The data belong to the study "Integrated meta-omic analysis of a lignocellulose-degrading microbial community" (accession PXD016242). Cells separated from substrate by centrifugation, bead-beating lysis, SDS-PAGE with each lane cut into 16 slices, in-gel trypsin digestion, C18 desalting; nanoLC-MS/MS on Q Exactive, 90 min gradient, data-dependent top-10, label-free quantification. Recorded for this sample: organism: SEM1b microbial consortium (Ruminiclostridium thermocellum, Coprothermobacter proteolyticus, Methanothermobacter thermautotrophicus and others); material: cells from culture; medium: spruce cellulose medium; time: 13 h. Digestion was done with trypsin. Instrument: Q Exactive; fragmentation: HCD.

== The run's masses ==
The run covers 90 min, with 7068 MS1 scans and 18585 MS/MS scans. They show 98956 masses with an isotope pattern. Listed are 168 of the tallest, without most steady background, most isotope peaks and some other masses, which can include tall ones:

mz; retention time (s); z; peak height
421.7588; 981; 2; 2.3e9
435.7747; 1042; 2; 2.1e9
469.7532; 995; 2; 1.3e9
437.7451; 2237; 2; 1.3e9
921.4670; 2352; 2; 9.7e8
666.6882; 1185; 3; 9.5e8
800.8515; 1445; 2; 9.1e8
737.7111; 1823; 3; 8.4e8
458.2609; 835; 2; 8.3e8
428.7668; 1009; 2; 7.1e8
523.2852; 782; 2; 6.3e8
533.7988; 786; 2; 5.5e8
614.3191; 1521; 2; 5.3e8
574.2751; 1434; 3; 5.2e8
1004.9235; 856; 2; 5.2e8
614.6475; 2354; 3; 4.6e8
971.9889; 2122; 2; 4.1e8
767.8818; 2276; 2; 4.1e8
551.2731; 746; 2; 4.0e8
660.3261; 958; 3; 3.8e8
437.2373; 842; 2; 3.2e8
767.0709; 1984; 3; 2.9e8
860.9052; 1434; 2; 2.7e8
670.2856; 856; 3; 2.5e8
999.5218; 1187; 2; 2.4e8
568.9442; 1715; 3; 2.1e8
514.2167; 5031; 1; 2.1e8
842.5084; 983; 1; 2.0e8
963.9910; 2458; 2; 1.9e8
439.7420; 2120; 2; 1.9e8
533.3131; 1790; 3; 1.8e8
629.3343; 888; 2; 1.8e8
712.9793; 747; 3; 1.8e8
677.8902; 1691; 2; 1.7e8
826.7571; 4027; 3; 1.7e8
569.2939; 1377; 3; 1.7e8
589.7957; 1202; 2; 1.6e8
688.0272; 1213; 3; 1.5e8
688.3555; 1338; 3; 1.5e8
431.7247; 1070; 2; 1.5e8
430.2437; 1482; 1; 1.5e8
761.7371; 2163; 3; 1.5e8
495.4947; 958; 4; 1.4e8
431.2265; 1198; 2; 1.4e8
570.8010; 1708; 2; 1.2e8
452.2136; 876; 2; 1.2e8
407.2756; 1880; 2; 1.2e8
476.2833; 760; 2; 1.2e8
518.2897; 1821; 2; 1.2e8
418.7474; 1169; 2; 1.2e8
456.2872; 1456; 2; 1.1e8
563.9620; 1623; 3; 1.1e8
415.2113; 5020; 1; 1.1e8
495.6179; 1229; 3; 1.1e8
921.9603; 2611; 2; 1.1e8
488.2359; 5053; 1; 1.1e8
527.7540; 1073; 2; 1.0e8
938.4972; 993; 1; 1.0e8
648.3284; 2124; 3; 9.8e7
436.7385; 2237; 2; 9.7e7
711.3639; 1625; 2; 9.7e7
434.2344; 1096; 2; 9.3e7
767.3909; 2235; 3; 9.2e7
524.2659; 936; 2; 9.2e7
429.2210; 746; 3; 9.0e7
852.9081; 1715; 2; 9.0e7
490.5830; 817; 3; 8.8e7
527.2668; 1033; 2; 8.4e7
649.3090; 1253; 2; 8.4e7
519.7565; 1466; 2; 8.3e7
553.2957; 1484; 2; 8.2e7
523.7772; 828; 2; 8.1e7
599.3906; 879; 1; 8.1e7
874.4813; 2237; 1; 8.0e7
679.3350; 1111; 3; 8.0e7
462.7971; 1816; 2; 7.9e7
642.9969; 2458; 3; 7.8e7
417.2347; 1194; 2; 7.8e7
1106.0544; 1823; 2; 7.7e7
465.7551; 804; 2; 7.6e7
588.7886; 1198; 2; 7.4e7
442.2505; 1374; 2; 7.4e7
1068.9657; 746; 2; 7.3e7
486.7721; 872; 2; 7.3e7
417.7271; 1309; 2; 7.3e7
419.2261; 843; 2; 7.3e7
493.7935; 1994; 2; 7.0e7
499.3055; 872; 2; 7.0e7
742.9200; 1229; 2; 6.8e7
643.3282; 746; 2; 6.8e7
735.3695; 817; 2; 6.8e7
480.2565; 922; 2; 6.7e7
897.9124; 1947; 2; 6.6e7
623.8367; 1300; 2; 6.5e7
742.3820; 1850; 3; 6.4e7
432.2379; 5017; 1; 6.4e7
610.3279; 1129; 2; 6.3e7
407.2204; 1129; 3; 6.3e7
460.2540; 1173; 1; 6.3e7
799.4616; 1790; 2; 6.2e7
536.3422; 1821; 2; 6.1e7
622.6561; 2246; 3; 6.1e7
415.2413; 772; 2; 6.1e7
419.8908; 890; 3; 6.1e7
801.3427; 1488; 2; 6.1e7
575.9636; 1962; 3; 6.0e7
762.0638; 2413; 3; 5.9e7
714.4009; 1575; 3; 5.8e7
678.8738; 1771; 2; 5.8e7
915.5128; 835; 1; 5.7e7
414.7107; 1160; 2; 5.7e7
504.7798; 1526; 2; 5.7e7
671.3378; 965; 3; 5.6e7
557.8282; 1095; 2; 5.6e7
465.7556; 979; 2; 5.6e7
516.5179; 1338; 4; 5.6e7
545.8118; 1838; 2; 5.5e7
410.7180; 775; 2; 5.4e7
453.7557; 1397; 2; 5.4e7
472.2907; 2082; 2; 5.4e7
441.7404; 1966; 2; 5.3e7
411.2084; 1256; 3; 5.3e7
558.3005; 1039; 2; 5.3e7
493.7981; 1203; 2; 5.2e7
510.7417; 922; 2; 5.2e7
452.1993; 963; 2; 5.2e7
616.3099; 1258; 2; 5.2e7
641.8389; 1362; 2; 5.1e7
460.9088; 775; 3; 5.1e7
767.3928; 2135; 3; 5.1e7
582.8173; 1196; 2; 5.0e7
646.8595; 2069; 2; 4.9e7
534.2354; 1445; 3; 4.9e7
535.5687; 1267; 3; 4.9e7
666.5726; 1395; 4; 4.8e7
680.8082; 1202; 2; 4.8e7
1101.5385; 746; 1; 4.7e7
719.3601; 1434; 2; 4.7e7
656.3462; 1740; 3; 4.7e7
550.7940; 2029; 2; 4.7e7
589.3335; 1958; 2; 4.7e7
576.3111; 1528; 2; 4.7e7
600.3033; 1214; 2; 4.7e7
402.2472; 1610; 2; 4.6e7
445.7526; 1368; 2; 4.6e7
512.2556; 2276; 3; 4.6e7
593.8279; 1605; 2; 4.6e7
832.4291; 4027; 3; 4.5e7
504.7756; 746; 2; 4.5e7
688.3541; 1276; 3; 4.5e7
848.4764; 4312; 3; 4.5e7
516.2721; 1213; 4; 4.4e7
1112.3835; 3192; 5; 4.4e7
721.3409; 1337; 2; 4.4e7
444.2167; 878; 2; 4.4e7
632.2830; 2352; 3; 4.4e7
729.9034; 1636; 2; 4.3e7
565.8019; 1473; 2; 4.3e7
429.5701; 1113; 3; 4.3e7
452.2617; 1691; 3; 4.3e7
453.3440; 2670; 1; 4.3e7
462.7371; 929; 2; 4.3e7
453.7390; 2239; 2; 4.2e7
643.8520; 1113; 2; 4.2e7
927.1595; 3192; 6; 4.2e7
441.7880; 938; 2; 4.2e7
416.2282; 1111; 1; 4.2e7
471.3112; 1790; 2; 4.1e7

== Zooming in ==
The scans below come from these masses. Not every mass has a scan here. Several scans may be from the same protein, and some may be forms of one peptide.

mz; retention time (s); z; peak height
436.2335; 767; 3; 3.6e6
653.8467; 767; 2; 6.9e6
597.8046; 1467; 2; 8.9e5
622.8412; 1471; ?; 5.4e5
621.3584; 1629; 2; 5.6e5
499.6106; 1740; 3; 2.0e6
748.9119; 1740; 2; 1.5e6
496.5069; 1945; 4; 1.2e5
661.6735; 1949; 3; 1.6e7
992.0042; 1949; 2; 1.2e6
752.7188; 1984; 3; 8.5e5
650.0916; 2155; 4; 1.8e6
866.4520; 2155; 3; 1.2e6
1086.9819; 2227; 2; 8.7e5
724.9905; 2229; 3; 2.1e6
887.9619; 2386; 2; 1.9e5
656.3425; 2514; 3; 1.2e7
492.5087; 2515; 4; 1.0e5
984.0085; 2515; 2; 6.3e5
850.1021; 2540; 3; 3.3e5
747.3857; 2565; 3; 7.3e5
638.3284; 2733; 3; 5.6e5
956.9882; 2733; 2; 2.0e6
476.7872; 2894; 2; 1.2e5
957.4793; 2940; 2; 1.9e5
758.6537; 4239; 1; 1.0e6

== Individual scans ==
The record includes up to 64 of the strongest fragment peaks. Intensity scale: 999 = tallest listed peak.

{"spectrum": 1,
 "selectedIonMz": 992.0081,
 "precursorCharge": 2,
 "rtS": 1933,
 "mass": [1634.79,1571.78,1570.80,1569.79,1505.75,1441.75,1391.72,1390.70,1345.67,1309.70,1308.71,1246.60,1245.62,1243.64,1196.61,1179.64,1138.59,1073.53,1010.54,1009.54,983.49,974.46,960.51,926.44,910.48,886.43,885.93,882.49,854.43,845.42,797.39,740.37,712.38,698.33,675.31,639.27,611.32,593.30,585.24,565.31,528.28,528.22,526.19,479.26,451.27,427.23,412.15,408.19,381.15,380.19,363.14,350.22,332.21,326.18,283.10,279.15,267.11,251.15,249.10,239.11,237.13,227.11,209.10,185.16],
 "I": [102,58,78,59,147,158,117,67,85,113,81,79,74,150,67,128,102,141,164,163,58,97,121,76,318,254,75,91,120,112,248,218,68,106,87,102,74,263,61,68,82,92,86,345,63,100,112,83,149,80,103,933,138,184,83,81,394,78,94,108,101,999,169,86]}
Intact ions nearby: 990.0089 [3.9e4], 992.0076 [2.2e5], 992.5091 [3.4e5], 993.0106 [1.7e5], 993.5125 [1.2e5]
Assignments:
- 227.11: y2
- 350.22: b3
- 267.11: int HE
- 479.26: b4
- 910.48: b8
- 593.30: b5
- 797.39: b7
- 740.37: b6
- 326.18: y3
- 209.10: y2-H2O
- 1010.54: b9 isotope
- 1009.54: b9
- 1243.64: y12
- 381.15: int HEN
- 1073.53: y10
- 332.21: b3-H2O
- 1179.64: y12-CH4SO
- 845.42: y8
- 239.11: int HE-CO
- 363.14: int HEN-H2O
- 1138.59: b10
- 237.13: int VH
- 427.23: y4
- 974.46: y9
- 249.10: int HE-H2O
- 528.22: int HENF
- 882.49: a8
- 675.31: y6
- 185.16: a2
- 528.28: y5
- 380.19: int IHE
- 251.15: int IH
- 1570.80: y15-CH4SO isotope
- 885.93: y16++
- 611.32: y6-CH4SO
- 565.31: a5
- 712.38: a6
- 1390.70: y13
- 451.27: a4
- 1569.79: y15-CH4SO
- 983.49: prec-NH3++
Top hit: VIHENFGIVEGLM[Oxidation]TTVHA
Probability: 0.99
Source protein: Glyceraldehyde-3-phosphate dehydrogenase (Cthe_0137, A3DBP9, Acetivibrio thermocellus)

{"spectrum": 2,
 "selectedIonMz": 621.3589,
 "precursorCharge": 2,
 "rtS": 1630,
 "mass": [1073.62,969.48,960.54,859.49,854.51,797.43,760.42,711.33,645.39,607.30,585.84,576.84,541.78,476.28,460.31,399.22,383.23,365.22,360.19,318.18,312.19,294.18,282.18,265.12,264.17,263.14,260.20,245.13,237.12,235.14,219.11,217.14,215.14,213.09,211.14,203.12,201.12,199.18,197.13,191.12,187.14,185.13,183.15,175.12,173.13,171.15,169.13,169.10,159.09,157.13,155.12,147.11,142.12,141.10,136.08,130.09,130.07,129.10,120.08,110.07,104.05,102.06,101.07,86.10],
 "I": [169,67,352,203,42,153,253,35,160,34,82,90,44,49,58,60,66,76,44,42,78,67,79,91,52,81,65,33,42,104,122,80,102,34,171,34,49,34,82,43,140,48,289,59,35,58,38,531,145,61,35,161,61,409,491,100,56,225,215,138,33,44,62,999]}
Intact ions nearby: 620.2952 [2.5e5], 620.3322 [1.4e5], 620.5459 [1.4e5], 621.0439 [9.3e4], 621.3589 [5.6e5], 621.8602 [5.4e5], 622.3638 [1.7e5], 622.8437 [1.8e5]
Assignments:
- 86.10: imm L/I
- 169.10: b2
- 141.10: a2
- 960.54: y9
- 183.15: int PL-CO
- 760.42: y7
- 129.10: y1-H2O
- 859.49: y8
- 211.14: int PL
- 1073.62: y10
- 147.11: y1
- 645.39: y6
- 187.14: int LT-CO
- 215.14: int LT
- 130.09: y1-NH3
- 576.84: y11-H2O++
- 197.13: int LT-H2O
- 585.84: y11++
- 282.18: b3
- 312.19: int PLT
- 365.22: b4-H2O
- 294.18: int PLT-H2O
- 383.23: b4
- 260.20: y2
- 101.07: imm Q
- 460.31: y4
- 264.17: b3-H2O
- 201.12: int TV
- 173.13: int TV-CO
Top hit: APLTVDGQSLLK
Probability: 0.99
Source protein: Uncharacterized protein (COPRO5265_0854, B5Y8U5, Coprothermobacter proteolyticus)

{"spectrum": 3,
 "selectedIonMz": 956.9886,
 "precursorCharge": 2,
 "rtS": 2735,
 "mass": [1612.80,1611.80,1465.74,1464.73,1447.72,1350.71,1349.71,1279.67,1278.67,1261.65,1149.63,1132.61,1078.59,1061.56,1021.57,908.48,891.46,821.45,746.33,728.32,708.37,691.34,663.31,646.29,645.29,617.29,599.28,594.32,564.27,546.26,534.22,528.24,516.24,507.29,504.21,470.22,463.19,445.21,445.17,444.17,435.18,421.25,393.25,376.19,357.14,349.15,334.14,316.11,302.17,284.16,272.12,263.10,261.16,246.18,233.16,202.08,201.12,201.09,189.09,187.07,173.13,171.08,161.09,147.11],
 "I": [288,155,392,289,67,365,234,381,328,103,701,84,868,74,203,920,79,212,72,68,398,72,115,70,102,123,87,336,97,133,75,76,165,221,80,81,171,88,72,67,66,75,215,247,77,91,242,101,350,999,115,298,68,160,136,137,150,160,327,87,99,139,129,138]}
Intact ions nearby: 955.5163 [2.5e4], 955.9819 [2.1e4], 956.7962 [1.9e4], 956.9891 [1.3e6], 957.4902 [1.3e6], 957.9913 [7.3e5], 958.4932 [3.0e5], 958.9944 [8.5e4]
Assignments:
- 284.16: b3-H2O
- 908.48: y8
- 1078.59: y10
- 1149.63: y11
- 708.37: y6
- 1465.74: y14 isotope
- 1279.67: y12 isotope
- 1350.71: y13 isotope
- 302.17: b3
- 594.32: y5
- 1278.67: y12
- 189.09: b2
- 263.10: int FD
- 1464.73: y14
- 1612.80: y15 isotope
- 376.19: int IFD
- 334.14: int FDA
- 1349.71: y13
- 507.29: y4
- 393.25: y3
- 821.45: y7
- 1021.57: y9
- 246.18: y2
- 201.09: int AE
- 1611.80: y15
- 201.12: int SI
- 171.08: b2-H2O
- 147.11: y1
- 202.08: int NS
- 233.16: int IF-CO
- 546.26: b5-H2O
- 161.09: a2
- 617.29: b6-H2O
- 272.12: int AEA
- 1261.65: y12-NH3
- 316.11: int DAE
- 173.13: int SI-CO
- 564.27: b5
- 349.15: int SNF
- 187.07: int DA
- 1132.61: y11-NH3
- 891.46: y8-NH3
- 1061.56: y10-NH3
- 746.33: b7-H2O
- 691.34: y6-NH3
- 261.16: int IF
Top hit: TSIFDAEAGISLNSNFVK
Probability: 0.99
Source protein: Glyceraldehyde-3-phosphate dehydrogenase (Cthe_0137, A3DBP9, Acetivibrio thermocellus)

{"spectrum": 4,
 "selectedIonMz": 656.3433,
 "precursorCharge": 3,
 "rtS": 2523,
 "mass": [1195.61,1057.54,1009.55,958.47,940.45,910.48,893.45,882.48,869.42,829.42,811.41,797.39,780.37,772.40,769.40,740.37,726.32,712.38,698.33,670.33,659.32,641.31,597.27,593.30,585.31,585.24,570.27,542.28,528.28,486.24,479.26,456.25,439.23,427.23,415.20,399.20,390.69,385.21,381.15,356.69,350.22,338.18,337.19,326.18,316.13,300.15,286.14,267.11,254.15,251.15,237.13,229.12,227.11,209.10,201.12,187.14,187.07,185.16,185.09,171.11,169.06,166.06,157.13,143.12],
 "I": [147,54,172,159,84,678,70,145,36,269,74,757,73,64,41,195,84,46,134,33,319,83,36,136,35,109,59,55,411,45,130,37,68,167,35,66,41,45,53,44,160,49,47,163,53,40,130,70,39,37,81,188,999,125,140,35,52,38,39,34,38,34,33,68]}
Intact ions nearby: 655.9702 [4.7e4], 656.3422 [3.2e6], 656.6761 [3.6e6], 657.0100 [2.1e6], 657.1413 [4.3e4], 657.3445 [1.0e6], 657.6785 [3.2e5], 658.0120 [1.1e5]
Against scan 1, this peptide measures about 15.99 Da lighter. The peaks in common include that scan's b6, b7, b8, b9, y2, y3, y4 and y5. Moved by the same mass: that scan's y6 to 659.32, y8 to 829.42, y9 to 958.47, y10 to 1057.54.
Assignments:
- 227.11: y2
- 797.39: b7
- 910.48: b8
- 528.28: y5
- 659.32: y6
- 829.42: y8
- 740.37: b6
- 229.12: int VE
- 1009.55: b9
- 427.23: y4
- 326.18: y3
- 350.22: b3
- 958.47: y9
- 1195.61: b11
- 882.48: a8
- 201.12: int TV
- 593.30: b5
- 479.26: b4
- 286.14: int VEG
- 209.10: y2-H2O
- 940.45: y9-H2O
- 641.31: y6-H2O
- 237.13: int VH
- 811.41: y8-H2O
- 780.37: b7-NH3
- 893.45: b8-NH3
- 267.11: int HE
- 143.12: int GI-CO
- 439.23: int TTVH
- 399.20: b7++
- 772.40: y7
- 1057.54: y10
- 381.15: int HEN
- 187.07: int EG
- 338.18: int TVH
- 712.38: a6
- 390.69: b7-NH3++
- 769.40: a7
- 300.15: int EGL
- 169.06: int EG-H2O
- 185.16: a2
- 251.15: int IH
- 869.42: y16-NH3++
- 171.11: int GI
Top hit: VIHENFGIVEGLMTTVHA
Probability: 0.99
Source protein: Glyceraldehyde-3-phosphate dehydrogenase (Cthe_0137, A3DBP9, Acetivibrio thermocellus)

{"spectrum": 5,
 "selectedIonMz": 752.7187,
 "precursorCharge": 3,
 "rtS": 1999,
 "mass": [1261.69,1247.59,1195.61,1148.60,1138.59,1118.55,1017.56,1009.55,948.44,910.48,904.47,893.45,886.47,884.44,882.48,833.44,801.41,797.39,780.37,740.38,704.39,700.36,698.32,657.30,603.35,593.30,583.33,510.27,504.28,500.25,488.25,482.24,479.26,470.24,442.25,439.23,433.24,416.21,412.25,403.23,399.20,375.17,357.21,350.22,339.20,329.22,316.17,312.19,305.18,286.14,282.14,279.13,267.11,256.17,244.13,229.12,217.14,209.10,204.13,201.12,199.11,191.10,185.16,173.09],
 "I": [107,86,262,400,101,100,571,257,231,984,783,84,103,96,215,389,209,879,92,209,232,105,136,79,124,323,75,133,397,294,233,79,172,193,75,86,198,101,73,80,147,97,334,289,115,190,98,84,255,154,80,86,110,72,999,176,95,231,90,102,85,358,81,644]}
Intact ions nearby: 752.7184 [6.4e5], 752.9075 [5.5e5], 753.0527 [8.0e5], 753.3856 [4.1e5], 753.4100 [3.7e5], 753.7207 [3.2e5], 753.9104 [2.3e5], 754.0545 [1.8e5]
Compared with scan 1, this peptide measures about 273.13 Da heavier. Shared peaks include that scan's b3, b4, b5, b6, b7, b8, b9 and b10. Shifted by that mass: scan 1's y2 to 500.25 (y5 here), y4 to 700.36 (y7 here), y5 to 801.41 (y8 here), y6 to 948.44 (y9 here), y8 to 1118.55 (y11 here).
Assignments:
- 910.48: b8
- 797.39: b7
- 173.09: y2-H2O
- 191.10: y2
- 593.30: b5
- 500.25: y5
- 350.22: b3
- 1195.61: b11
- 1009.55: b9
- 948.44: y9
- 209.10: int HA
- 882.48: a8
- 801.41: y8
- 740.38: b6
- 229.12: int VE
- 479.26: b4
- 286.14: int VEG
- 399.20: b7++
- 267.11: int HE
- 700.36: y7
- 201.12: int TV
- 1138.59: b10
- 1118.55: y11
- 884.44: y9-CH4SO
- 780.37: b7-NH3
- 439.23: int TTVH
- 1247.59: y12
- 893.45: b8-NH3
- 185.16: a2
- 482.24: y5-H2O
Top hit: VIHENFGIVEGLM[Oxidation]TTVHATTA
Probability: 0.99
Source protein: Glyceraldehyde-3-phosphate dehydrogenase (Cthe_0137, A3DBP9, Acetivibrio thermocellus)

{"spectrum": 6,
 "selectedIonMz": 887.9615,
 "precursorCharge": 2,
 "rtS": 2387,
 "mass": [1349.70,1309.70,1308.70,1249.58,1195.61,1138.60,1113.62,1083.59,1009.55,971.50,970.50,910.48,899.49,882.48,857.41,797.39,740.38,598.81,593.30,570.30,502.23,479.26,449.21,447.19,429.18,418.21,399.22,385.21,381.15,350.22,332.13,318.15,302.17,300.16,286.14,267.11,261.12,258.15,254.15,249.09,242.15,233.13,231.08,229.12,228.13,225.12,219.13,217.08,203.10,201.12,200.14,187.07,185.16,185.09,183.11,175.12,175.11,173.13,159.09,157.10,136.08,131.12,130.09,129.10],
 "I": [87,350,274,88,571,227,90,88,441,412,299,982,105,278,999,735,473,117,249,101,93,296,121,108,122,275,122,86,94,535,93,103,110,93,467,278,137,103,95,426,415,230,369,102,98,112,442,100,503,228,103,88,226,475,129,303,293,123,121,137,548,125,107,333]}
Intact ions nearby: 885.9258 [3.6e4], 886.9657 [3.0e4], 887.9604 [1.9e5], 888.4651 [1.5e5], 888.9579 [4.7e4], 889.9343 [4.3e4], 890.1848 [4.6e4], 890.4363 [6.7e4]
Compared with scan 1, the neutral mass is about 208.09 Da lighter. The peaks in common include scan 1's b3, b4, b5, b6, b7, b8, b9 and b10. Moved by the same mass: that scan's y4 to 219.13 (y2 here).
Assignments:
- 910.48: b8
- 797.39: b7
- 1195.61: b11
- 350.22: b3
- 740.38: b6
- 286.14: int VEG
- 219.13: y2
- 1009.55: b9
- 1309.70: b12 isotope
- 479.26: b4
- 882.48: a8
- 1308.70: b12
- 593.30: b5
- 201.12: y2-H2O
- 1138.60: b10
- 185.16: a2
- 399.22: int GIVE
- 449.21: y4-H2O
- 302.17: y3-H2O
- 447.19: int EGLM[Oxidation]
- 318.15: int GLM[Oxidation]
- 381.15: int HEN
- 300.16: int EGL
Top hit: VIHENFGIVEGLM[Oxidation]TTV
Probability: 0.99
Source protein: Glyceraldehyde-3-phosphate dehydrogenase (Cthe_0137, A3DBP9, Acetivibrio thermocellus)

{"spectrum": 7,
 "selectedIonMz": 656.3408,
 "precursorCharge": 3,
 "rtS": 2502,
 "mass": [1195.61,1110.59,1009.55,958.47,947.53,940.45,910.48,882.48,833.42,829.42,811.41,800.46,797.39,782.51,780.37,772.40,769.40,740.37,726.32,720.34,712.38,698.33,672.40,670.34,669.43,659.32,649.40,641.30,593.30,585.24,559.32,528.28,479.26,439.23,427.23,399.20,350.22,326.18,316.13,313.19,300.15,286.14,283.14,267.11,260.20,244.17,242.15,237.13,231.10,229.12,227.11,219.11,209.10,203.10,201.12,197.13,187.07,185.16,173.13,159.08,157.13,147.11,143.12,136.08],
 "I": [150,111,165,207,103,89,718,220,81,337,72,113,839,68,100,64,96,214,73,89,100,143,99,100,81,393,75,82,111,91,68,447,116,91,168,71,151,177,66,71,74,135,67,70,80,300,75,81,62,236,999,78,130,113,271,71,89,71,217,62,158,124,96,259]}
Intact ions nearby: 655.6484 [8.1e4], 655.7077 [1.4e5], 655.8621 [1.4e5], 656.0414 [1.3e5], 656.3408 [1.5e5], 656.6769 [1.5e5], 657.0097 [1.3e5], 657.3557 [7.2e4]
The same precursor as scan 4 and at about the same time. Shared peaks include that scan's y2, y3, y4, y5, y6, y7, y8 and y9.
Assignments:
- 227.11: y2
- 797.39: b7
- 910.48: b8
- 528.28: y5
- 659.32: y6
- 829.42: y8
- 201.12: int TV
- 229.12: int VE
- 882.48: a8
- 173.13: int TV-CO
- 740.37: b6
- 958.47: y9
- 326.18: y3
- 427.23: y4
- 1009.55: b9
- 350.22: b3
- 1195.61: b11
- 286.14: int VEG
- 209.10: y2-H2O
- 479.26: b4
- 203.10: int TT
- 593.30: b5
- 712.38: a6
- 780.37: b7-NH3
- 439.23: int TTVH
- 187.07: int EG
- 940.45: y9-H2O
- 641.30: y6-H2O
- 237.13: int VH
- 300.15: int EGL
- 811.41: y8-H2O
- 185.16: a2
- 399.20: b7++
- 267.11: int HE
- 772.40: y7
- 159.08: int EG-CO
Top hit: VIHENFGIVEGLMTTVHA
Probability: 0.99
Source protein: Glyceraldehyde-3-phosphate dehydrogenase (Cthe_0137, A3DBP9, Acetivibrio thermocellus)

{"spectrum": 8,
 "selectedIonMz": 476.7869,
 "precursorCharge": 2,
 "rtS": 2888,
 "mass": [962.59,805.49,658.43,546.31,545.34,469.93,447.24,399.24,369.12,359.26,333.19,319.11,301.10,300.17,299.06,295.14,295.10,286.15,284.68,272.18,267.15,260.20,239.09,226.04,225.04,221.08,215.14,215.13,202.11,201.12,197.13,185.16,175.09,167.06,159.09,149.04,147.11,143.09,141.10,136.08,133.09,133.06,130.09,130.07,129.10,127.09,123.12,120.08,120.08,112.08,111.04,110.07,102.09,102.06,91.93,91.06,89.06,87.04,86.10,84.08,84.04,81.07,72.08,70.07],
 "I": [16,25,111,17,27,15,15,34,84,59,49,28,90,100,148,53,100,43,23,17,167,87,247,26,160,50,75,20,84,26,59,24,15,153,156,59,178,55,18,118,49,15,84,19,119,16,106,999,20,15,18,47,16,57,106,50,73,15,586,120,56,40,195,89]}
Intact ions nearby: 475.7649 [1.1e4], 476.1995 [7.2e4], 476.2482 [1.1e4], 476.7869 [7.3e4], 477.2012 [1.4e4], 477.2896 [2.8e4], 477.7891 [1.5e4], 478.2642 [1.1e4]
Assignments:
- 120.08: imm F
- 86.10: imm L/I
- 72.08: imm V
- 147.11: y1
- 267.15: a2
- 159.09: imm W
- 84.08: imm K-NH3
- 129.10: y1-H2O
- 658.43: y5
- 300.17: int LW
- 260.20: y2
- 130.09: y1-NH3
- 359.26: y3
- 295.14: b2
- 286.15: int WV
- 399.24: int LWV
- 545.34: y4
- 805.49: y6
- 272.18: int LW-CO
- 546.31: int FLWV
- 447.24: int FLW
Top hit: FFLWVIK
Probability: 0.95
Source protein: Uncharacterized protein (COPRO5265_0854, B5Y8U5, Coprothermobacter proteolyticus)

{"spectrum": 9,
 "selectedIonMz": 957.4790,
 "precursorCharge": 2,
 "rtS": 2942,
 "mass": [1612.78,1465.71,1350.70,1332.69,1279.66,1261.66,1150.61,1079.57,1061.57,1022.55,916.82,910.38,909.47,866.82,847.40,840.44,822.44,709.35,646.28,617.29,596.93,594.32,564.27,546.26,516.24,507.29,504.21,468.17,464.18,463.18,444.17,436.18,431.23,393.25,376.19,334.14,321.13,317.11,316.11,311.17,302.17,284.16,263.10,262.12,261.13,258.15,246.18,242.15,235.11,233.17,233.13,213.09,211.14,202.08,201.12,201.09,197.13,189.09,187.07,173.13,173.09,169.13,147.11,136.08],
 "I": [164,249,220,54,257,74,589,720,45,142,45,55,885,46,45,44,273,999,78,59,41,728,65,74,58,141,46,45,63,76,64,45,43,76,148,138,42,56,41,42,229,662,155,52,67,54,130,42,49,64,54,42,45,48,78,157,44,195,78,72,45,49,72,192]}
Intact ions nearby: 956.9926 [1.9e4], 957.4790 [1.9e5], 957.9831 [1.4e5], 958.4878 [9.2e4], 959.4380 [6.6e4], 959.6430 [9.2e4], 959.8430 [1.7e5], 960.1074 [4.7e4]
Relative to scan 3, this peptide measures about 0.98 Da heavier. Shared peaks include scan 3's b2, b3, b5, y1, y2, y3, y4 and y5. Shifted by that mass: scan 3's y6 to 709.35, y7 to 822.44, y8 to 909.47, y9 to 1022.55, y10 to 1079.57.
Assignments:
- 709.35: y6
- 909.47: y8
- 594.32: y5
- 1079.57: y10
- 284.16: b3-H2O
- 1150.61: y11
- 822.44: y7
- 1279.66: y12
- 1465.71: y14
- 302.17: b3
- 1350.70: y13
- 189.09: b2
- 1612.78: y15
- 201.09: int AE
- 263.10: int FD
- 376.19: int IFD
- 1022.55: y9
- 507.29: y4
- 334.14: int FDA
- 246.18: y2
- 201.12: int SI
- 187.07: int DA
- 393.25: y3
- 463.18: int FDAE
- 546.26: b5-H2O
- 147.11: y1
- 173.13: int SI-CO
- 564.27: b5
- 464.18: int N[Deamidated]SNF
- 617.29: b6-H2O
- 317.11: int N[Deamidated]SN
- 258.15: int GIS
- 1332.69: y13-H2O
- 262.12: int NF
- 235.11: int FD-CO
- 202.08: int SN
- 173.09: int AE-CO
- 1061.57: y10-H2O
- 431.23: b4-H2O
- 242.15: int AGI
- 316.11: int DAE
Top hit: TSIFDAEAGISLN[Deamidated]SNFVK
Probability: 0.99
Source protein: Glyceraldehyde-3-phosphate dehydrogenase (Cthe_0137, A3DBP9, Acetivibrio thermocellus)

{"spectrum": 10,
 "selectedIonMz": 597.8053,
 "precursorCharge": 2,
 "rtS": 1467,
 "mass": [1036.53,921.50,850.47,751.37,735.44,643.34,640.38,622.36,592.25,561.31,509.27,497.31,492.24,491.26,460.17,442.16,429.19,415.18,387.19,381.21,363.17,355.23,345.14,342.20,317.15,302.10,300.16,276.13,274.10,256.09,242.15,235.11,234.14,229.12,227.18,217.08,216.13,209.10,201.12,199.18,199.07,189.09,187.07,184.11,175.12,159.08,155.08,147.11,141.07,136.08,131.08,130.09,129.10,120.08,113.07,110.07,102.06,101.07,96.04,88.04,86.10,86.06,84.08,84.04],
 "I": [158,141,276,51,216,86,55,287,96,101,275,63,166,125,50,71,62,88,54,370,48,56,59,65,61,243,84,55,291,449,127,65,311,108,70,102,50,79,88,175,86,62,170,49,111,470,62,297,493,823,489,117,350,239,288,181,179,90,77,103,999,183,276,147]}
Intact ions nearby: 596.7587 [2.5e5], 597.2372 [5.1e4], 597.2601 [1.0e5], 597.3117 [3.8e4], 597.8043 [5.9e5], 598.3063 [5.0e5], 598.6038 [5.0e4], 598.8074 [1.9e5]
Assignments:
- 86.10: imm L/I
- 141.07: b2-H2O
- 131.08: a2
- 159.08: b2
- 256.09: b3-H2O
- 381.21: y3
- 129.10: y1-H2O
- 234.14: y2
- 147.11: y1
- 274.10: b3
- 622.36: y5
- 84.08: imm K-NH3
- 850.47: y7
- 509.27: y4
- 302.10: int DAD
- 120.08: imm F
- 735.44: y6
- 199.18: int LI-CO
- 187.07: int DA
- 492.24: y4-NH3
- 1036.53: y9
- 84.04: imm Q-NH3
- 921.50: y8
- 242.15: int IQ
- 491.26: y4-H2O
- 130.09: y1-NH3
- 229.12: int DL
- 88.04: imm D
- 217.08: int TD
- 101.07: imm Q
- 201.12: int DL-CO
- 415.18: int DADL
- 199.07: int TD-H2O
- 300.16: int ADL
- 442.16: b5-H2O
- 227.18: int LI
- 235.11: int FS
- 342.20: int DLI
- 189.09: int TD-CO
- 317.15: a4
- 345.14: b4
- 355.23: int LIQ
- 276.13: int QF
- 460.17: b5
- 216.13: y2-H2O
- 363.17: int QFS
Top hit: GTDADLIQFSK
Probability: 0.99
Source protein: Uncharacterized protein (COPRO5265_0854, B5Y8U5, Coprothermobacter proteolyticus)

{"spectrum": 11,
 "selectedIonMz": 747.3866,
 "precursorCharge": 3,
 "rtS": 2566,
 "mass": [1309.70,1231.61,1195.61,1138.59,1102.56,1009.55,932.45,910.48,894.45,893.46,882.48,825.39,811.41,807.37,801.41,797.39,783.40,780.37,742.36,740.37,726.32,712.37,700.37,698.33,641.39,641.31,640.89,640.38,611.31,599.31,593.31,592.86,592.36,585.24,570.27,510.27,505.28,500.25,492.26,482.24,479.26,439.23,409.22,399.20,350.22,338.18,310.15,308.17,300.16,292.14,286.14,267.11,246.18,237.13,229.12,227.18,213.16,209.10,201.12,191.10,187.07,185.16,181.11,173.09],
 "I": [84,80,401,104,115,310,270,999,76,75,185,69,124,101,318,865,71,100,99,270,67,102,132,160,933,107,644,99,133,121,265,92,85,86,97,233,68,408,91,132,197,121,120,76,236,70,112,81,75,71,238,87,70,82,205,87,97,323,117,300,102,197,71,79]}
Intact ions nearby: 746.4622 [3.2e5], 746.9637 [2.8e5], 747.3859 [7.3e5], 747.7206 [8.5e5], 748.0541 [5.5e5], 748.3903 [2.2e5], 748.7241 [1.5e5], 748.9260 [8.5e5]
Against scan 5, the neutral mass is about 16.00 Da lighter. The peaks in common include that scan's b8, b9, b10, b11, y2, y5, y7 and y8. Shifted by that mass: that scan's y9 to 932.45, y11 to 1102.56, y12 to 1231.61.
Assignments:
- 910.48: b8
- 797.39: b7
- 500.25: y5
- 1195.61: b11
- 209.10: int HA
- 801.41: y8
- 1009.55: b9
- 191.10: y2
- 932.45: y9
- 740.37: b6
- 593.31: b5
- 286.14: int VEG
- 350.22: b3
- 229.12: int VE
- 185.16: a2
- 479.26: b4
- 882.48: a8
- 482.24: y5-H2O
- 700.37: y7
- 439.23: int TTVH
- 599.31: y6
- 409.22: int TVHA
- 201.12: int TV
- 1102.56: y11
- 310.15: int HAT
- 1138.59: b10
- 187.07: int EG
- 712.37: a6
- 780.37: b7-NH3
- 213.16: b2
- 267.11: int HE
- 237.13: int VH
- 308.17: int VHA
- 1231.61: y12
- 173.09: y2-H2O
- 894.45: b8-NH3 isotope
- 399.20: b7++
- 300.16: int EGL
- 893.46: b8-NH3
- 181.11: int HA-CO
- 783.40: y8-H2O
- 292.14: int HAT-H2O
- 338.18: int TVH
- 505.28: b9++
Top hit: VIHENFGIVEGLMTTVHATTA
Probability: 0.99
Source protein: Glyceraldehyde-3-phosphate dehydrogenase (Cthe_0137, A3DBP9, Acetivibrio thermocellus)

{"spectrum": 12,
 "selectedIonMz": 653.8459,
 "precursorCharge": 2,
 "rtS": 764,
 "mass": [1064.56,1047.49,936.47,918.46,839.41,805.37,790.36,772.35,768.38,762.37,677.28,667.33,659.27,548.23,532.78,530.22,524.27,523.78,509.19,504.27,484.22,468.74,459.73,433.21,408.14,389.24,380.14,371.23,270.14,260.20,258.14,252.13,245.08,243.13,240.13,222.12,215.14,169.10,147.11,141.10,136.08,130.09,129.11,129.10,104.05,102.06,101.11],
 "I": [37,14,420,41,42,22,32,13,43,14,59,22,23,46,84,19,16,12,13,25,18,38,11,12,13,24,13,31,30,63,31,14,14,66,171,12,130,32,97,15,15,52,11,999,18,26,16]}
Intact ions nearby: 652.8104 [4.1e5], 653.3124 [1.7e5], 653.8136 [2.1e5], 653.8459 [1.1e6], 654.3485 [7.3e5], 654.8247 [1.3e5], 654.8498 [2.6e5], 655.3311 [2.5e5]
Assignments:
- 129.10: y1-H2O
- 936.47: y8
- 240.13: int EK-H2O
- 215.14: a2
- 147.11: y1
- 532.78: y9++
- 243.13: b2
- 260.20: y2
- 677.28: int PATYDE
- 130.09: y1-NH3
- 548.23: int PATYD
- 768.38: y6
- 839.41: y7
- 918.46: b8
- 468.74: y8++
- 1064.56: y9
- 169.10: int PA
- 371.23: b3
- 258.14: int EK
- 270.14: int PAT
- 102.06: imm E
- 504.27: y4
- 389.24: y3
- 667.33: y5
- 524.27: y9-NH3++
- 101.11: imm K
- 141.10: int PA-CO
- 136.08: imm Y
- 252.13: int PAT-H2O
- 245.08: int DE
- 1047.49: b9
- 408.14: int YDE
- 380.14: int TYD
- 509.19: int TYDE
- 433.21: int PATY
- 523.78: y9-H2O++
- 459.73: b8++
Top hit: LEKPATYDEIK
Probability: 0.90
Source protein: Glyceraldehyde-3-phosphate dehydrogenase (Cthe_0137, A3DBP9, Acetivibrio thermocellus)

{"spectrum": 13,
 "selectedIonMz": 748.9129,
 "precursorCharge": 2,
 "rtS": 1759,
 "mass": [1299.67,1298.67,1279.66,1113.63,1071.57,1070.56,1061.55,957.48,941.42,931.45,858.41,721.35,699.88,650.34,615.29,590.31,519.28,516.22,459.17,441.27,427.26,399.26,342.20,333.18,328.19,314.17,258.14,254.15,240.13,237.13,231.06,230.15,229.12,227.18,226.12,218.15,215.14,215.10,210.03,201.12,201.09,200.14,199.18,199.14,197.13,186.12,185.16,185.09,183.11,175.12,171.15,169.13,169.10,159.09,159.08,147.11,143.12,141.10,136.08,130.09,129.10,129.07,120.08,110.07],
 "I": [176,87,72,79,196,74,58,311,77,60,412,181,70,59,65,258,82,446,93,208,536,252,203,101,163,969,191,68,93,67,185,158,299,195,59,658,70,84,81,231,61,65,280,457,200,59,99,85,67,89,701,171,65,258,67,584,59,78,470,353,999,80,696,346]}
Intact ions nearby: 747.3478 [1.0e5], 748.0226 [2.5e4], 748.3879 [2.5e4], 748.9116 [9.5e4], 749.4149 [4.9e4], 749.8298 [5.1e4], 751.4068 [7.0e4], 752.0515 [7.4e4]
Assignments:
- 129.10: y1-H2O
- 314.17: b3
- 171.15: a2
- 218.15: y2
- 147.11: y1
- 427.26: b4
- 199.14: b2
- 858.41: y8
- 130.09: y1-NH3
- 110.07: imm H
- 957.48: y9
- 229.12: int DL
- 199.18: int LI-CO
- 590.31: y6
- 399.26: a4
- 201.12: y2-NH3
- 441.27: int VDLI
- 342.20: int DLI
- 227.18: int LI
- 258.14: int ASV
- 721.35: y7
- 328.19: int VDL
- 333.18: y3
- 240.13: int ASV-H2O
- 1298.67: y12
- 215.10: int VD
- 519.28: y5
- 1070.56: y10
- 1279.66: b12
- 237.13: int VH
- 159.08: int AS
- 200.14: y2-H2O
Top hit: VVDLIVHMASVDAK
Probability: 0.99
Source protein: Glyceraldehyde-3-phosphate dehydrogenase (Cthe_0137, A3DBP9, Acetivibrio thermocellus)

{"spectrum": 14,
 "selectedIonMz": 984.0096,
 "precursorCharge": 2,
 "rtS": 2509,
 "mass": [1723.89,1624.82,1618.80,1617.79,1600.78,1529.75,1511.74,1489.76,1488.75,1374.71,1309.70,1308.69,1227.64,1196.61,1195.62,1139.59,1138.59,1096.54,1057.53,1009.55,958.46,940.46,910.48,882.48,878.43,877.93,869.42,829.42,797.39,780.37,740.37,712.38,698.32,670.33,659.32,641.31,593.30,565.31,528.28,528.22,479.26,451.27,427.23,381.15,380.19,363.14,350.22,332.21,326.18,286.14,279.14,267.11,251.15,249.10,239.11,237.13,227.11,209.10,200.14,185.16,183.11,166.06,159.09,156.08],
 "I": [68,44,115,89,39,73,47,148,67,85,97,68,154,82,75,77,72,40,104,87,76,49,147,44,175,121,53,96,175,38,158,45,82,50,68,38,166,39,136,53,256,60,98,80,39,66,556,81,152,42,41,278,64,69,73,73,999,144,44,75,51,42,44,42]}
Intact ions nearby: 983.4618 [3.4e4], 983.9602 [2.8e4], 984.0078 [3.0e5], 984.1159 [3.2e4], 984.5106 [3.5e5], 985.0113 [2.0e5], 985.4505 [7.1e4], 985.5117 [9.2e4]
The same neutral mass as scan 4, in a different charge state and at about the same time. The peaks in common include scan 4's y2, y3, y4, y5, y6, y8, y9 and y10.
Assignments:
- 227.11: y2
- 350.22: b3
- 267.11: int HE
- 479.26: b4
- 797.39: b7
- 878.43: y16++ isotope
- 593.30: b5
- 740.37: b6
- 1227.64: y12
- 326.18: y3
- 910.48: b8
- 209.10: y2-H2O
- 528.28: y5
- 877.93: y16++
- 1618.80: y15 isotope
- 1057.53: y10
- 427.23: y4
- 1309.70: b12 isotope
- 829.42: y8
- 1617.79: y15
- 1009.55: b9
- 1374.71: y13
- 1196.61: b11 isotope
- 332.21: b3-H2O
- 381.15: int HEN
- 1139.59: b10 isotope
- 958.46: y9
- 1195.62: b11
- 185.16: a2
- 237.13: int VH
- 239.11: int HE-CO
- 1138.59: b10
- 249.10: int HE-H2O
- 659.32: y6
- 1308.69: b12
- 1488.75: y14
- 363.14: int HEN-H2O
- 251.15: int IH
- 451.27: a4
- 869.42: y16-NH3++
- 528.22: int HENF
- 940.46: y9-H2O
- 712.38: a6
- 882.48: a8
- 286.14: int VEG
- 565.31: a5
- 1600.78: y15-NH3
- 380.19: int IHE
- 780.37: b7-NH3
- 641.31: y6-H2O
Top hit: VIHENFGIVEGLMTTVHA
Probability: 0.99
Source protein: Glyceraldehyde-3-phosphate dehydrogenase (Cthe_0137, A3DBP9, Acetivibrio thermocellus)

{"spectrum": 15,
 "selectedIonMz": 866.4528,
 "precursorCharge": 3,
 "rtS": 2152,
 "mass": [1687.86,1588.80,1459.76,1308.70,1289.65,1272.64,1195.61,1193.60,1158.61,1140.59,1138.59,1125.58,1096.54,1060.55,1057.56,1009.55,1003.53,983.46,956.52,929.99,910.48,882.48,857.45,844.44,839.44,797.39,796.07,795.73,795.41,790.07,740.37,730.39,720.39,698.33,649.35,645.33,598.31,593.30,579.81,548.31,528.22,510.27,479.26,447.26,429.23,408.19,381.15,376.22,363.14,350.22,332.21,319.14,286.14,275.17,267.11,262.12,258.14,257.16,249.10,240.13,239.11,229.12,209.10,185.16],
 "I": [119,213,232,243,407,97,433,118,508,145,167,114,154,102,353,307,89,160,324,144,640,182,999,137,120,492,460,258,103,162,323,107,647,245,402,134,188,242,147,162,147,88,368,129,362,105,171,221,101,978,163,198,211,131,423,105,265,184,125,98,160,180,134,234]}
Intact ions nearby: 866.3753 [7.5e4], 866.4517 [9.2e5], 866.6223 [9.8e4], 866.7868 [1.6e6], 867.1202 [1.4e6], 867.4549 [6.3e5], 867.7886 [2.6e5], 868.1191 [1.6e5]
Compared with scan 11, the neutral mass is about 357.20 Da heavier. Recurring here: that scan's b4, b5, b6, b7, b8, b9, b10 and b11. Moved by the same mass: scan 11's y2 to 548.31 (y5 here), y5 to 857.45 (y8 here), y6 to 956.52 (y9 here), y7 to 1057.56 (y10 here), y8 to 1158.61 (y11 here).
Assignments:
- 857.45: y8
- 350.22: b3
- 720.39: y7
- 910.48: b8
- 1158.61: y11
- 797.39: b7
- 796.07: y22+++ isotope
- 1195.61: b11
- 267.11: int HE
- 1289.65: y12
- 649.35: y6
- 479.26: b4
- 429.23: y8++
- 1057.56: y10
- 956.52: y9
- 740.37: b6
- 1009.55: b9
- 258.14: y2-NH3
- 795.73: y22+++
- 1308.70: b12
- 593.30: b5
- 185.16: a2
- 1459.76: y14
- 376.22: y3
- 1588.80: y15
- 286.14: int VEG
- 319.14: int NFG
- 598.31: b11++
- 257.16: y2-H2O
- 882.48: a8
- 229.12: int VE
- 381.15: int HEN
- 1138.59: b10
- 332.21: b3-H2O
- 548.31: y5
- 239.11: int HE-CO
- 528.22: int HENF
- 579.81: y11++
- 1140.59: y11-H2O
- 844.44: y16++
- 645.33: y12++
- 209.10: int HA
- 275.17: y2
- 447.26: y4
- 249.10: int HE-H2O
- 839.44: y8-H2O
- 1687.86: y16
- 730.39: y14++
- 262.12: int NF
- 363.14: int HEN-H2O
- 240.13: b4++
Top hit: VIHENFGIVEGLMTTVHATTATQK
Probability: 0.99
Source protein: Glyceraldehyde-3-phosphate dehydrogenase (Cthe_0137, A3DBP9, Acetivibrio thermocellus)

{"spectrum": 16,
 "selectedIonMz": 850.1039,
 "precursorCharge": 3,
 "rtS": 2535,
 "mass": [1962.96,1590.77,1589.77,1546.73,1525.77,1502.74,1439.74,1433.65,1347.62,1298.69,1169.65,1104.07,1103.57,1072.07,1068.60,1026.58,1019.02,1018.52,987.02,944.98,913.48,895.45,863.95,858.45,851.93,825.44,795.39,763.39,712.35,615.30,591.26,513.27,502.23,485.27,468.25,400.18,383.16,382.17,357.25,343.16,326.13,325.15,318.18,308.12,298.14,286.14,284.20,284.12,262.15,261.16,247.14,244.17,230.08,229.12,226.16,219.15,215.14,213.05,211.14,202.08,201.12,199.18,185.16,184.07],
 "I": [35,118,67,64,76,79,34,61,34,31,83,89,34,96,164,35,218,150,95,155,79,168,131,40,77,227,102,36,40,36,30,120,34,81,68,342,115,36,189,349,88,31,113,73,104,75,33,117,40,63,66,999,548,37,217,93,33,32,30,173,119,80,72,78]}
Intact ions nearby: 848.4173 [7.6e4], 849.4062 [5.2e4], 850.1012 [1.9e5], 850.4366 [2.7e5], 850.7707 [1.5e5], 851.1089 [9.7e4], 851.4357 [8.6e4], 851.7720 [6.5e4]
Assignments:
- 244.17: y2
- 230.08: b2
- 343.16: b3
- 400.18: b4
- 1019.02: y18++ isotope
- 226.16: y2-H2O
- 357.25: y3
- 202.08: a2
- 895.45: y16++
- 1068.60: y9
- 944.98: y17++
- 1018.52: y18++
- 513.27: b5
- 201.12: int SL
- 1590.77: y14 isotope
- 383.16: b4-NH3
- 318.18: int GLF
- 795.39: y14++
- 219.15: int FV-CO
- 326.13: b3-NH3
- 1169.65: y10
- 485.27: a5
- 1502.74: y13
- 851.93: y15++
- 1525.77: y14-CH4SO
- 286.14: int DLG
- 1589.77: y14
- 247.14: int FV
- 261.16: int LF
- 858.45: y7
- 712.35: y6-H2O
- 229.12: int DL
- 382.17: b4-H2O
- 763.39: y14-CH4SO++
- 1103.57: b11
- 284.20: int LGL
- 213.05: b2-NH3
- 1298.69: y11
- 325.15: b3-H2O
- 211.14: int PI
Top hit: NDLGLFVSLSGM[Oxidation]ETPIKEEDIPK
Probability: 0.99
Source protein: Flagellar biosynthetic protein FliP (fliP, A3DCP0, Acetivibrio thermocellus)

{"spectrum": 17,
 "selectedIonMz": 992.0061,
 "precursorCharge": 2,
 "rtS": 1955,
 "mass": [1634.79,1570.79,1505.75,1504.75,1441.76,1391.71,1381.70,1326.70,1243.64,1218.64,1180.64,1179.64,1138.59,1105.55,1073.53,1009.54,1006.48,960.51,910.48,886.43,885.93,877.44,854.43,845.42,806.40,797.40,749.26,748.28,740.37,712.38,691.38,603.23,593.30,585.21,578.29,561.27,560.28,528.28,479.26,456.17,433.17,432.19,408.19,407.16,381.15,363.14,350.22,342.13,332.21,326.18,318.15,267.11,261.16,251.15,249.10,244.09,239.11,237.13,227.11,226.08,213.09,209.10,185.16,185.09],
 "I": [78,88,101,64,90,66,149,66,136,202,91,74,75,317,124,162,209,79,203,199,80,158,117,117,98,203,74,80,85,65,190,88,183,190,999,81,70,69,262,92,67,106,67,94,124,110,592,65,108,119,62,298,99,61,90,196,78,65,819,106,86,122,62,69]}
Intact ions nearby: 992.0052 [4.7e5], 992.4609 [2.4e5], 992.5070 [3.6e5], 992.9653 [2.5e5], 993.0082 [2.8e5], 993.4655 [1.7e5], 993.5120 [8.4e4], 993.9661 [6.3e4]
The same precursor as scan 1 and at about the same time. Shared peaks include that scan's b10, y2, y3, y5, y8, y10, y12 and y16++.
Assignments:
- 227.11: y2
- 350.22: b3
- 479.26: b4
- 910.48: b8
- 797.40: b7
- 593.30: b5
- 1009.54: b9
- 1243.64: y12
- 1073.53: y10
- 381.15: int HEN
- 209.10: y2-H2O
- 326.18: y3
- 845.42: y8
- 363.14: int HEN-H2O
- 332.21: b3-H2O
- 1505.75: y14 isotope
- 1180.64: y12-CH4SO isotope
- 740.37: b6
- 885.93: y16++
- 1138.59: b10
- 1179.64: y12-CH4SO
- 528.28: y5
- 1326.70: y13-CH4SO
- 712.38: a6
- 1504.75: y14
- 318.15: int GLM[Oxidation]
- 185.16: a2
Top hit: VIHENFGIVEGLM[Oxidation]TTVHA
Probability: 0.99
Source protein: Glyceraldehyde-3-phosphate dehydrogenase (Cthe_0137, A3DBP9, Acetivibrio thermocellus)

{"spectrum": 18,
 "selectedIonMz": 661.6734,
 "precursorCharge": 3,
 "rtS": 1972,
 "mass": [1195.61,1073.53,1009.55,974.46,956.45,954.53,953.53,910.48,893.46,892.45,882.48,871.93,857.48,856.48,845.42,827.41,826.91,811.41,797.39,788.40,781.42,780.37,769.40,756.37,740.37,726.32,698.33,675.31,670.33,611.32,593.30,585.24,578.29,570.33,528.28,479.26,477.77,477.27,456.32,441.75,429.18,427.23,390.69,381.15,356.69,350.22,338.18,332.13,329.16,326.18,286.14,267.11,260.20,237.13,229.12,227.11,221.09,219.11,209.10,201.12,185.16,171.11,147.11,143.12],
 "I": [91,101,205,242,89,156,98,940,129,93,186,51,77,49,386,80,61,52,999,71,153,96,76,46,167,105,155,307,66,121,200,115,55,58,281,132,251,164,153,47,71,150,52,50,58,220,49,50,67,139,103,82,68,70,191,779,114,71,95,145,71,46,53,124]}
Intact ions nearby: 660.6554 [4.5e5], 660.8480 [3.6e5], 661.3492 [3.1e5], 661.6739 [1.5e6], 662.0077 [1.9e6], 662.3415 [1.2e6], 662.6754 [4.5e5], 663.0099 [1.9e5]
Same neutral mass as scan 17, at another charge and at about the same time. Shared peaks include scan 17's b7, b8, b9, y2, y3, y5, y8 and y10.
Assignments:
- 797.39: b7
- 910.48: b8
- 227.11: y2
- 845.42: y8
- 675.31: y6
- 528.28: y5
- 974.46: y9
- 350.22: b3
- 1009.55: b9
- 593.30: b5
- 229.12: int VE
- 882.48: a8
- 740.37: b6
- 781.42: y8-CH4SO
- 427.23: y4
- 201.12: int TV
- 326.18: y3
- 479.26: b4
- 893.46: b8-NH3
- 143.12: int GI-CO
- 611.32: y6-CH4SO
- 286.14: int VEG
- 1073.53: y10
- 780.37: b7-NH3
- 209.10: y2-H2O
- 1195.61: b11
- 956.45: y9-H2O
- 267.11: int HE
- 827.41: y8-H2O
- 769.40: a7
- 788.40: y7
- 185.16: a2
- 237.13: int VH
- 329.16: y6-H2O++
- 390.69: b7-NH3++
- 381.15: int HEN
- 338.18: int TVH
- 171.11: int GI
Top hit: VIHENFGIVEGLM[Oxidation]TTVHA
Probability: 0.99
Source protein: Glyceraldehyde-3-phosphate dehydrogenase (Cthe_0137, A3DBP9, Acetivibrio thermocellus)

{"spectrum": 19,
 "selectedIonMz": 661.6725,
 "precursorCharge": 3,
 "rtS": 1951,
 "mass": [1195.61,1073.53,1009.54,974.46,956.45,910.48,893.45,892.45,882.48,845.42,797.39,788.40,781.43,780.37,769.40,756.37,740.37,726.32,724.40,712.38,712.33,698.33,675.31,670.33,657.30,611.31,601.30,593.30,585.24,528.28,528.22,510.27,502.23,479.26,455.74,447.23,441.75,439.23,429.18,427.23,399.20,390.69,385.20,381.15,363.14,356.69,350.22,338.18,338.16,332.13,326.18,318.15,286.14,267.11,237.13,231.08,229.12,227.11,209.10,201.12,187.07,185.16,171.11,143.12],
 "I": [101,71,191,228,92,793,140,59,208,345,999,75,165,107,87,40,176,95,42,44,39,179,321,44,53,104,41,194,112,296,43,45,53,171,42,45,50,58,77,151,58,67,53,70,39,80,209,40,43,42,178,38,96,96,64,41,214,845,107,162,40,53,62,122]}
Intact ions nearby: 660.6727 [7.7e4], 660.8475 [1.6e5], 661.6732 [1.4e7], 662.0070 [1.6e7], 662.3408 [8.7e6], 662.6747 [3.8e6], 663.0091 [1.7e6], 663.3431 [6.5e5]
Same neutral mass as scan 17, at another charge and at about the same time. Shared peaks include scan 17's b7, b8, b9, y2, y3, y5, y8 and y10.
Assignments:
- 797.39: b7
- 227.11: y2
- 910.48: b8
- 845.42: y8
- 675.31: y6
- 528.28: y5
- 974.46: y9
- 229.12: int VE
- 350.22: b3
- 882.48: a8
- 593.30: b5
- 1009.54: b9
- 326.18: y3
- 740.37: b6
- 479.26: b4
- 201.12: int TV
- 427.23: y4
- 893.45: b8-NH3
- 143.12: int GI-CO
- 780.37: b7-NH3
- 209.10: y2-H2O
- 611.31: y6-CH4SO
- 1195.61: b11
- 286.14: int VEG
- 267.11: int HE
- 956.45: y9-H2O
- 769.40: a7
- 788.40: y7
- 1073.53: y10
- 381.15: int HEN
- 390.69: b7-NH3++
- 237.13: int VH
- 171.11: int GI
- 399.20: b7++
- 439.23: int TTVH
- 185.16: a2
- 657.30: y6-H2O
- 510.27: y5-H2O
- 447.23: b8-NH3++
- 712.38: a6
- 528.22: int HENF
- 338.16: y6++
- 455.74: b8++
- 724.40: y7-CH4SO
- 187.07: int EG
- 338.18: int TVH
- 363.14: int HEN-H2O
- 318.15: int GLM[Oxidation]
Top hit: VIHENFGIVEGLM[Oxidation]TTVHA
Probability: 0.99
Source protein: Glyceraldehyde-3-phosphate dehydrogenase (Cthe_0137, A3DBP9, Acetivibrio thermocellus)

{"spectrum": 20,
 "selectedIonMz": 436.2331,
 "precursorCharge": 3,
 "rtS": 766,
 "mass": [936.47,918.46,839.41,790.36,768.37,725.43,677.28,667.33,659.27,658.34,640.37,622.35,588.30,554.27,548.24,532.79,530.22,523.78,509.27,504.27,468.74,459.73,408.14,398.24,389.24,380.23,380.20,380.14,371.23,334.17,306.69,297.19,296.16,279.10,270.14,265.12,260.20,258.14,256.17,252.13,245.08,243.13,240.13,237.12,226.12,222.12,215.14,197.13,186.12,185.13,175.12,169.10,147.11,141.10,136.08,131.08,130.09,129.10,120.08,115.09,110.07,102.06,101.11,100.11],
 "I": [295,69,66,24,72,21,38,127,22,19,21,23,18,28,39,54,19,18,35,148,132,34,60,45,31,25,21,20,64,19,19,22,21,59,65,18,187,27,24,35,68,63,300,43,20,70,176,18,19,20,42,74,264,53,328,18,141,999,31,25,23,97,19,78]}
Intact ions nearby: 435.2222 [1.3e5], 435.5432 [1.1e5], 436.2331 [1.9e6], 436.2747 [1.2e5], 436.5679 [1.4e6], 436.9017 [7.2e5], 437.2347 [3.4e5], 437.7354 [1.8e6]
Same neutral mass as scan 12, at another charge and at about the same time. Recurring here: that scan's y3, y4, y5, y6, y7, y8, y8++ and y9++.
Assignments:
- 129.10: y1-H2O
- 136.08: imm Y
- 240.13: int EK-H2O
- 936.47: y8
- 147.11: y1
- 260.20: y2
- 215.14: a2
- 504.27: y4
- 130.09: y1-NH3
- 468.74: y8++
- 667.33: y5
- 102.06: imm E
- 169.10: int PA
- 768.37: y6
- 918.46: b8
- 245.08: int DE
- 839.41: y7
- 270.14: int PAT
- 371.23: b3
- 243.13: b2
- 408.14: int YDE
- 279.10: int YD
- 532.79: y9++
- 141.10: int PA-CO
- 398.24: int KPAT
- 237.12: int TY-CO
- 548.24: int PATYD
- 677.28: int PATYDE
- 252.13: int PAT-H2O
- 459.73: b8++
- 389.24: y3
- 258.14: int EK
- 622.35: b6-H2O
- 297.19: int KPA
- 640.37: b6
- 380.14: int TYD
- 101.11: imm K
- 334.17: y5++
- 588.30: y10-H2O++
- 523.78: y9-H2O++
- 265.12: int TY
Top hit: LEKPATYDEIK
Probability: 0.99
Source protein: Glyceraldehyde-3-phosphate dehydrogenase (Cthe_0137, A3DBP9, Acetivibrio thermocellus)

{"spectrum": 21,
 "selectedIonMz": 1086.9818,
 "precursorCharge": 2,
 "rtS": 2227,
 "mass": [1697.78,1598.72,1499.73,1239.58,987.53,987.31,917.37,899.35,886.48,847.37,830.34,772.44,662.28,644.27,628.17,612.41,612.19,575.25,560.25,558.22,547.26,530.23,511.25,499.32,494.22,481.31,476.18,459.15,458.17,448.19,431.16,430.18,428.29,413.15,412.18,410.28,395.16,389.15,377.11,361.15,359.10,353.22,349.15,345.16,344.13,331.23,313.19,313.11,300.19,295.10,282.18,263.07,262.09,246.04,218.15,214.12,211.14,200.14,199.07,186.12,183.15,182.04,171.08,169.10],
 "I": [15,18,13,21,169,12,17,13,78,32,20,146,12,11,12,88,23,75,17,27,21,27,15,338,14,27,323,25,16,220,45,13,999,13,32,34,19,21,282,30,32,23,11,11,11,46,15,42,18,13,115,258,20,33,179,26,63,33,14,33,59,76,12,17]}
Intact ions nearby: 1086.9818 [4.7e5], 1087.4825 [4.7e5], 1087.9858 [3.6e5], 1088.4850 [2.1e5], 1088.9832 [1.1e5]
Assignments:
- 428.29: y4
- 499.32: y5
- 476.18: b4
- 377.11: b3
- 263.07: b2
- 448.19: a4
- 218.15: y2
- 987.53: y9
- 772.44: y7
- 282.18: int LAP
- 612.41: y6
- 886.48: y8
- 575.25: b5
- 211.14: int PL
- 183.15: int PL-CO
- 331.23: y3
- 313.11: b3-CH4SO
- 410.28: y4-H2O
- 186.12: int NV-CO
- 200.14: y2-H2O
- 847.37: b8
- 359.10: b3-H2O
- 412.18: b4-CH4SO
- 361.15: int M[Oxidation]NV
- 558.22: b5-NH3
- 214.12: int NV
- 459.15: b4-NH3
- 353.22: int APLA
- 1239.58: y11
- 547.26: a5
- 830.34: b8-NH3
- 262.09: int M[Oxidation]N
- 1598.72: y15
- 169.10: int AP
- 917.37: b9-NH3
- 458.17: b4-H2O
- 1697.78: y16
- 313.19: int NVV
- 511.25: b5-CH4SO
- 199.07: b2-CH4SO
- 662.28: b6
- 644.27: b6-H2O
- 345.16: int C[Carbamidomethyl]LA
Top hit: DM[Oxidation]NVVSNASC[Trioxidation]TTNC[Carbamidomethyl]LAPLAK
Probability: 0.90
Source protein: Glyceraldehyde-3-phosphate dehydrogenase (Cthe_0137, A3DBP9, Acetivibrio thermocellus)

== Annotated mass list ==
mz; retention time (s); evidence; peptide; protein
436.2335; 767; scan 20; LEKPATYDEIK; Glyceraldehyde-3-phosphate dehydrogenase (A3DBP9)
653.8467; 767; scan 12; LEKPATYDEIK; Glyceraldehyde-3-phosphate dehydrogenase (A3DBP9)
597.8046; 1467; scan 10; GTDADLIQFSK; Uncharacterized protein (B5Y8U5)
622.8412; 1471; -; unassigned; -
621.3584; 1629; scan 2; APLTVDGQSLLK; Uncharacterized protein (B5Y8U5)
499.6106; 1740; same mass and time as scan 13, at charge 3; VVDLIVHMASVDAK; Glyceraldehyde-3-phosphate dehydrogenase (A3DBP9)
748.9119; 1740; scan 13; VVDLIVHMASVDAK; Glyceraldehyde-3-phosphate dehydrogenase (A3DBP9)
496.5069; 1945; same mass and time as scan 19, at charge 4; VIHENFGIVEGLM[Oxidation]TTVHA; Glyceraldehyde-3-phosphate dehydrogenase (A3DBP9)
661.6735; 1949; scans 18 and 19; VIHENFGIVEGLM[Oxidation]TTVHA; Glyceraldehyde-3-phosphate dehydrogenase (A3DBP9)
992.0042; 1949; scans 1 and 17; VIHENFGIVEGLM[Oxidation]TTVHA; Glyceraldehyde-3-phosphate dehydrogenase (A3DBP9)
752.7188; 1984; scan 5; VIHENFGIVEGLM[Oxidation]TTVHATTA; Glyceraldehyde-3-phosphate dehydrogenase (A3DBP9)
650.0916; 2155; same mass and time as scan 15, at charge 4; VIHENFGIVEGLMTTVHATTATQK; Glyceraldehyde-3-phosphate dehydrogenase (A3DBP9)
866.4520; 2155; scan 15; VIHENFGIVEGLMTTVHATTATQK; Glyceraldehyde-3-phosphate dehydrogenase (A3DBP9)
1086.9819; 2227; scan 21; DM[Oxidation]NVVSNASC[Trioxidation]TTNC[Carbamidomethyl]LAPLAK; Glyceraldehyde-3-phosphate dehydrogenase (A3DBP9)
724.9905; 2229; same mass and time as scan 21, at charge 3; DM[Oxidation]NVVSNASC[Trioxidation]TTNC[Carbamidomethyl]LAPLAK; Glyceraldehyde-3-phosphate dehydrogenase (A3DBP9)
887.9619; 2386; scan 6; VIHENFGIVEGLM[Oxidation]TTV; Glyceraldehyde-3-phosphate dehydrogenase (A3DBP9)
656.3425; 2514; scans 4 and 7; VIHENFGIVEGLMTTVHA; Glyceraldehyde-3-phosphate dehydrogenase (A3DBP9)
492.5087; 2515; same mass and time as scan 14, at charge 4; VIHENFGIVEGLMTTVHA; Glyceraldehyde-3-phosphate dehydrogenase (A3DBP9)
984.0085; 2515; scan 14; VIHENFGIVEGLMTTVHA; Glyceraldehyde-3-phosphate dehydrogenase (A3DBP9)
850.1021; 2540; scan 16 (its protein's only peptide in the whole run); NDLGLFVSLSGM[Oxidation]ETPIKEEDIPK; fliP (rests on one peptide)
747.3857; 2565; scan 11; VIHENFGIVEGLMTTVHATTA; Glyceraldehyde-3-phosphate dehydrogenase (A3DBP9)
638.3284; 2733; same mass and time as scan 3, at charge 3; TSIFDAEAGISLNSNFVK; Glyceraldehyde-3-phosphate dehydrogenase (A3DBP9)
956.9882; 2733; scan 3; TSIFDAEAGISLNSNFVK; Glyceraldehyde-3-phosphate dehydrogenase (A3DBP9)
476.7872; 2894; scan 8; FFLWVIK; Uncharacterized protein (B5Y8U5)
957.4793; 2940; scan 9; TSIFDAEAGISLN[Deamidated]SNFVK; Glyceraldehyde-3-phosphate dehydrogenase (A3DBP9)
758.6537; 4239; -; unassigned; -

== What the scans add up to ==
- Scans 1, 3, 4, 5, 6, 7, 9, 11, 12, 13, 14, 15, 17, 18, 19, 20 and 21: 8 peptides of Glyceraldehyde-3-phosphate dehydrogenase (Cthe_0137, A3DBP9, Acetivibrio thermocellus). These scans cover residues 142-185, 248-258, 291-308 and 323-336 of its 336 residues.
- Scans 2, 8 and 10: 3 peptides of Uncharacterized protein (COPRO5265_0854, B5Y8U5, Coprothermobacter proteolyticus). These scans cover residues 107-113, 172-183 and 205-215 of its 237 residues.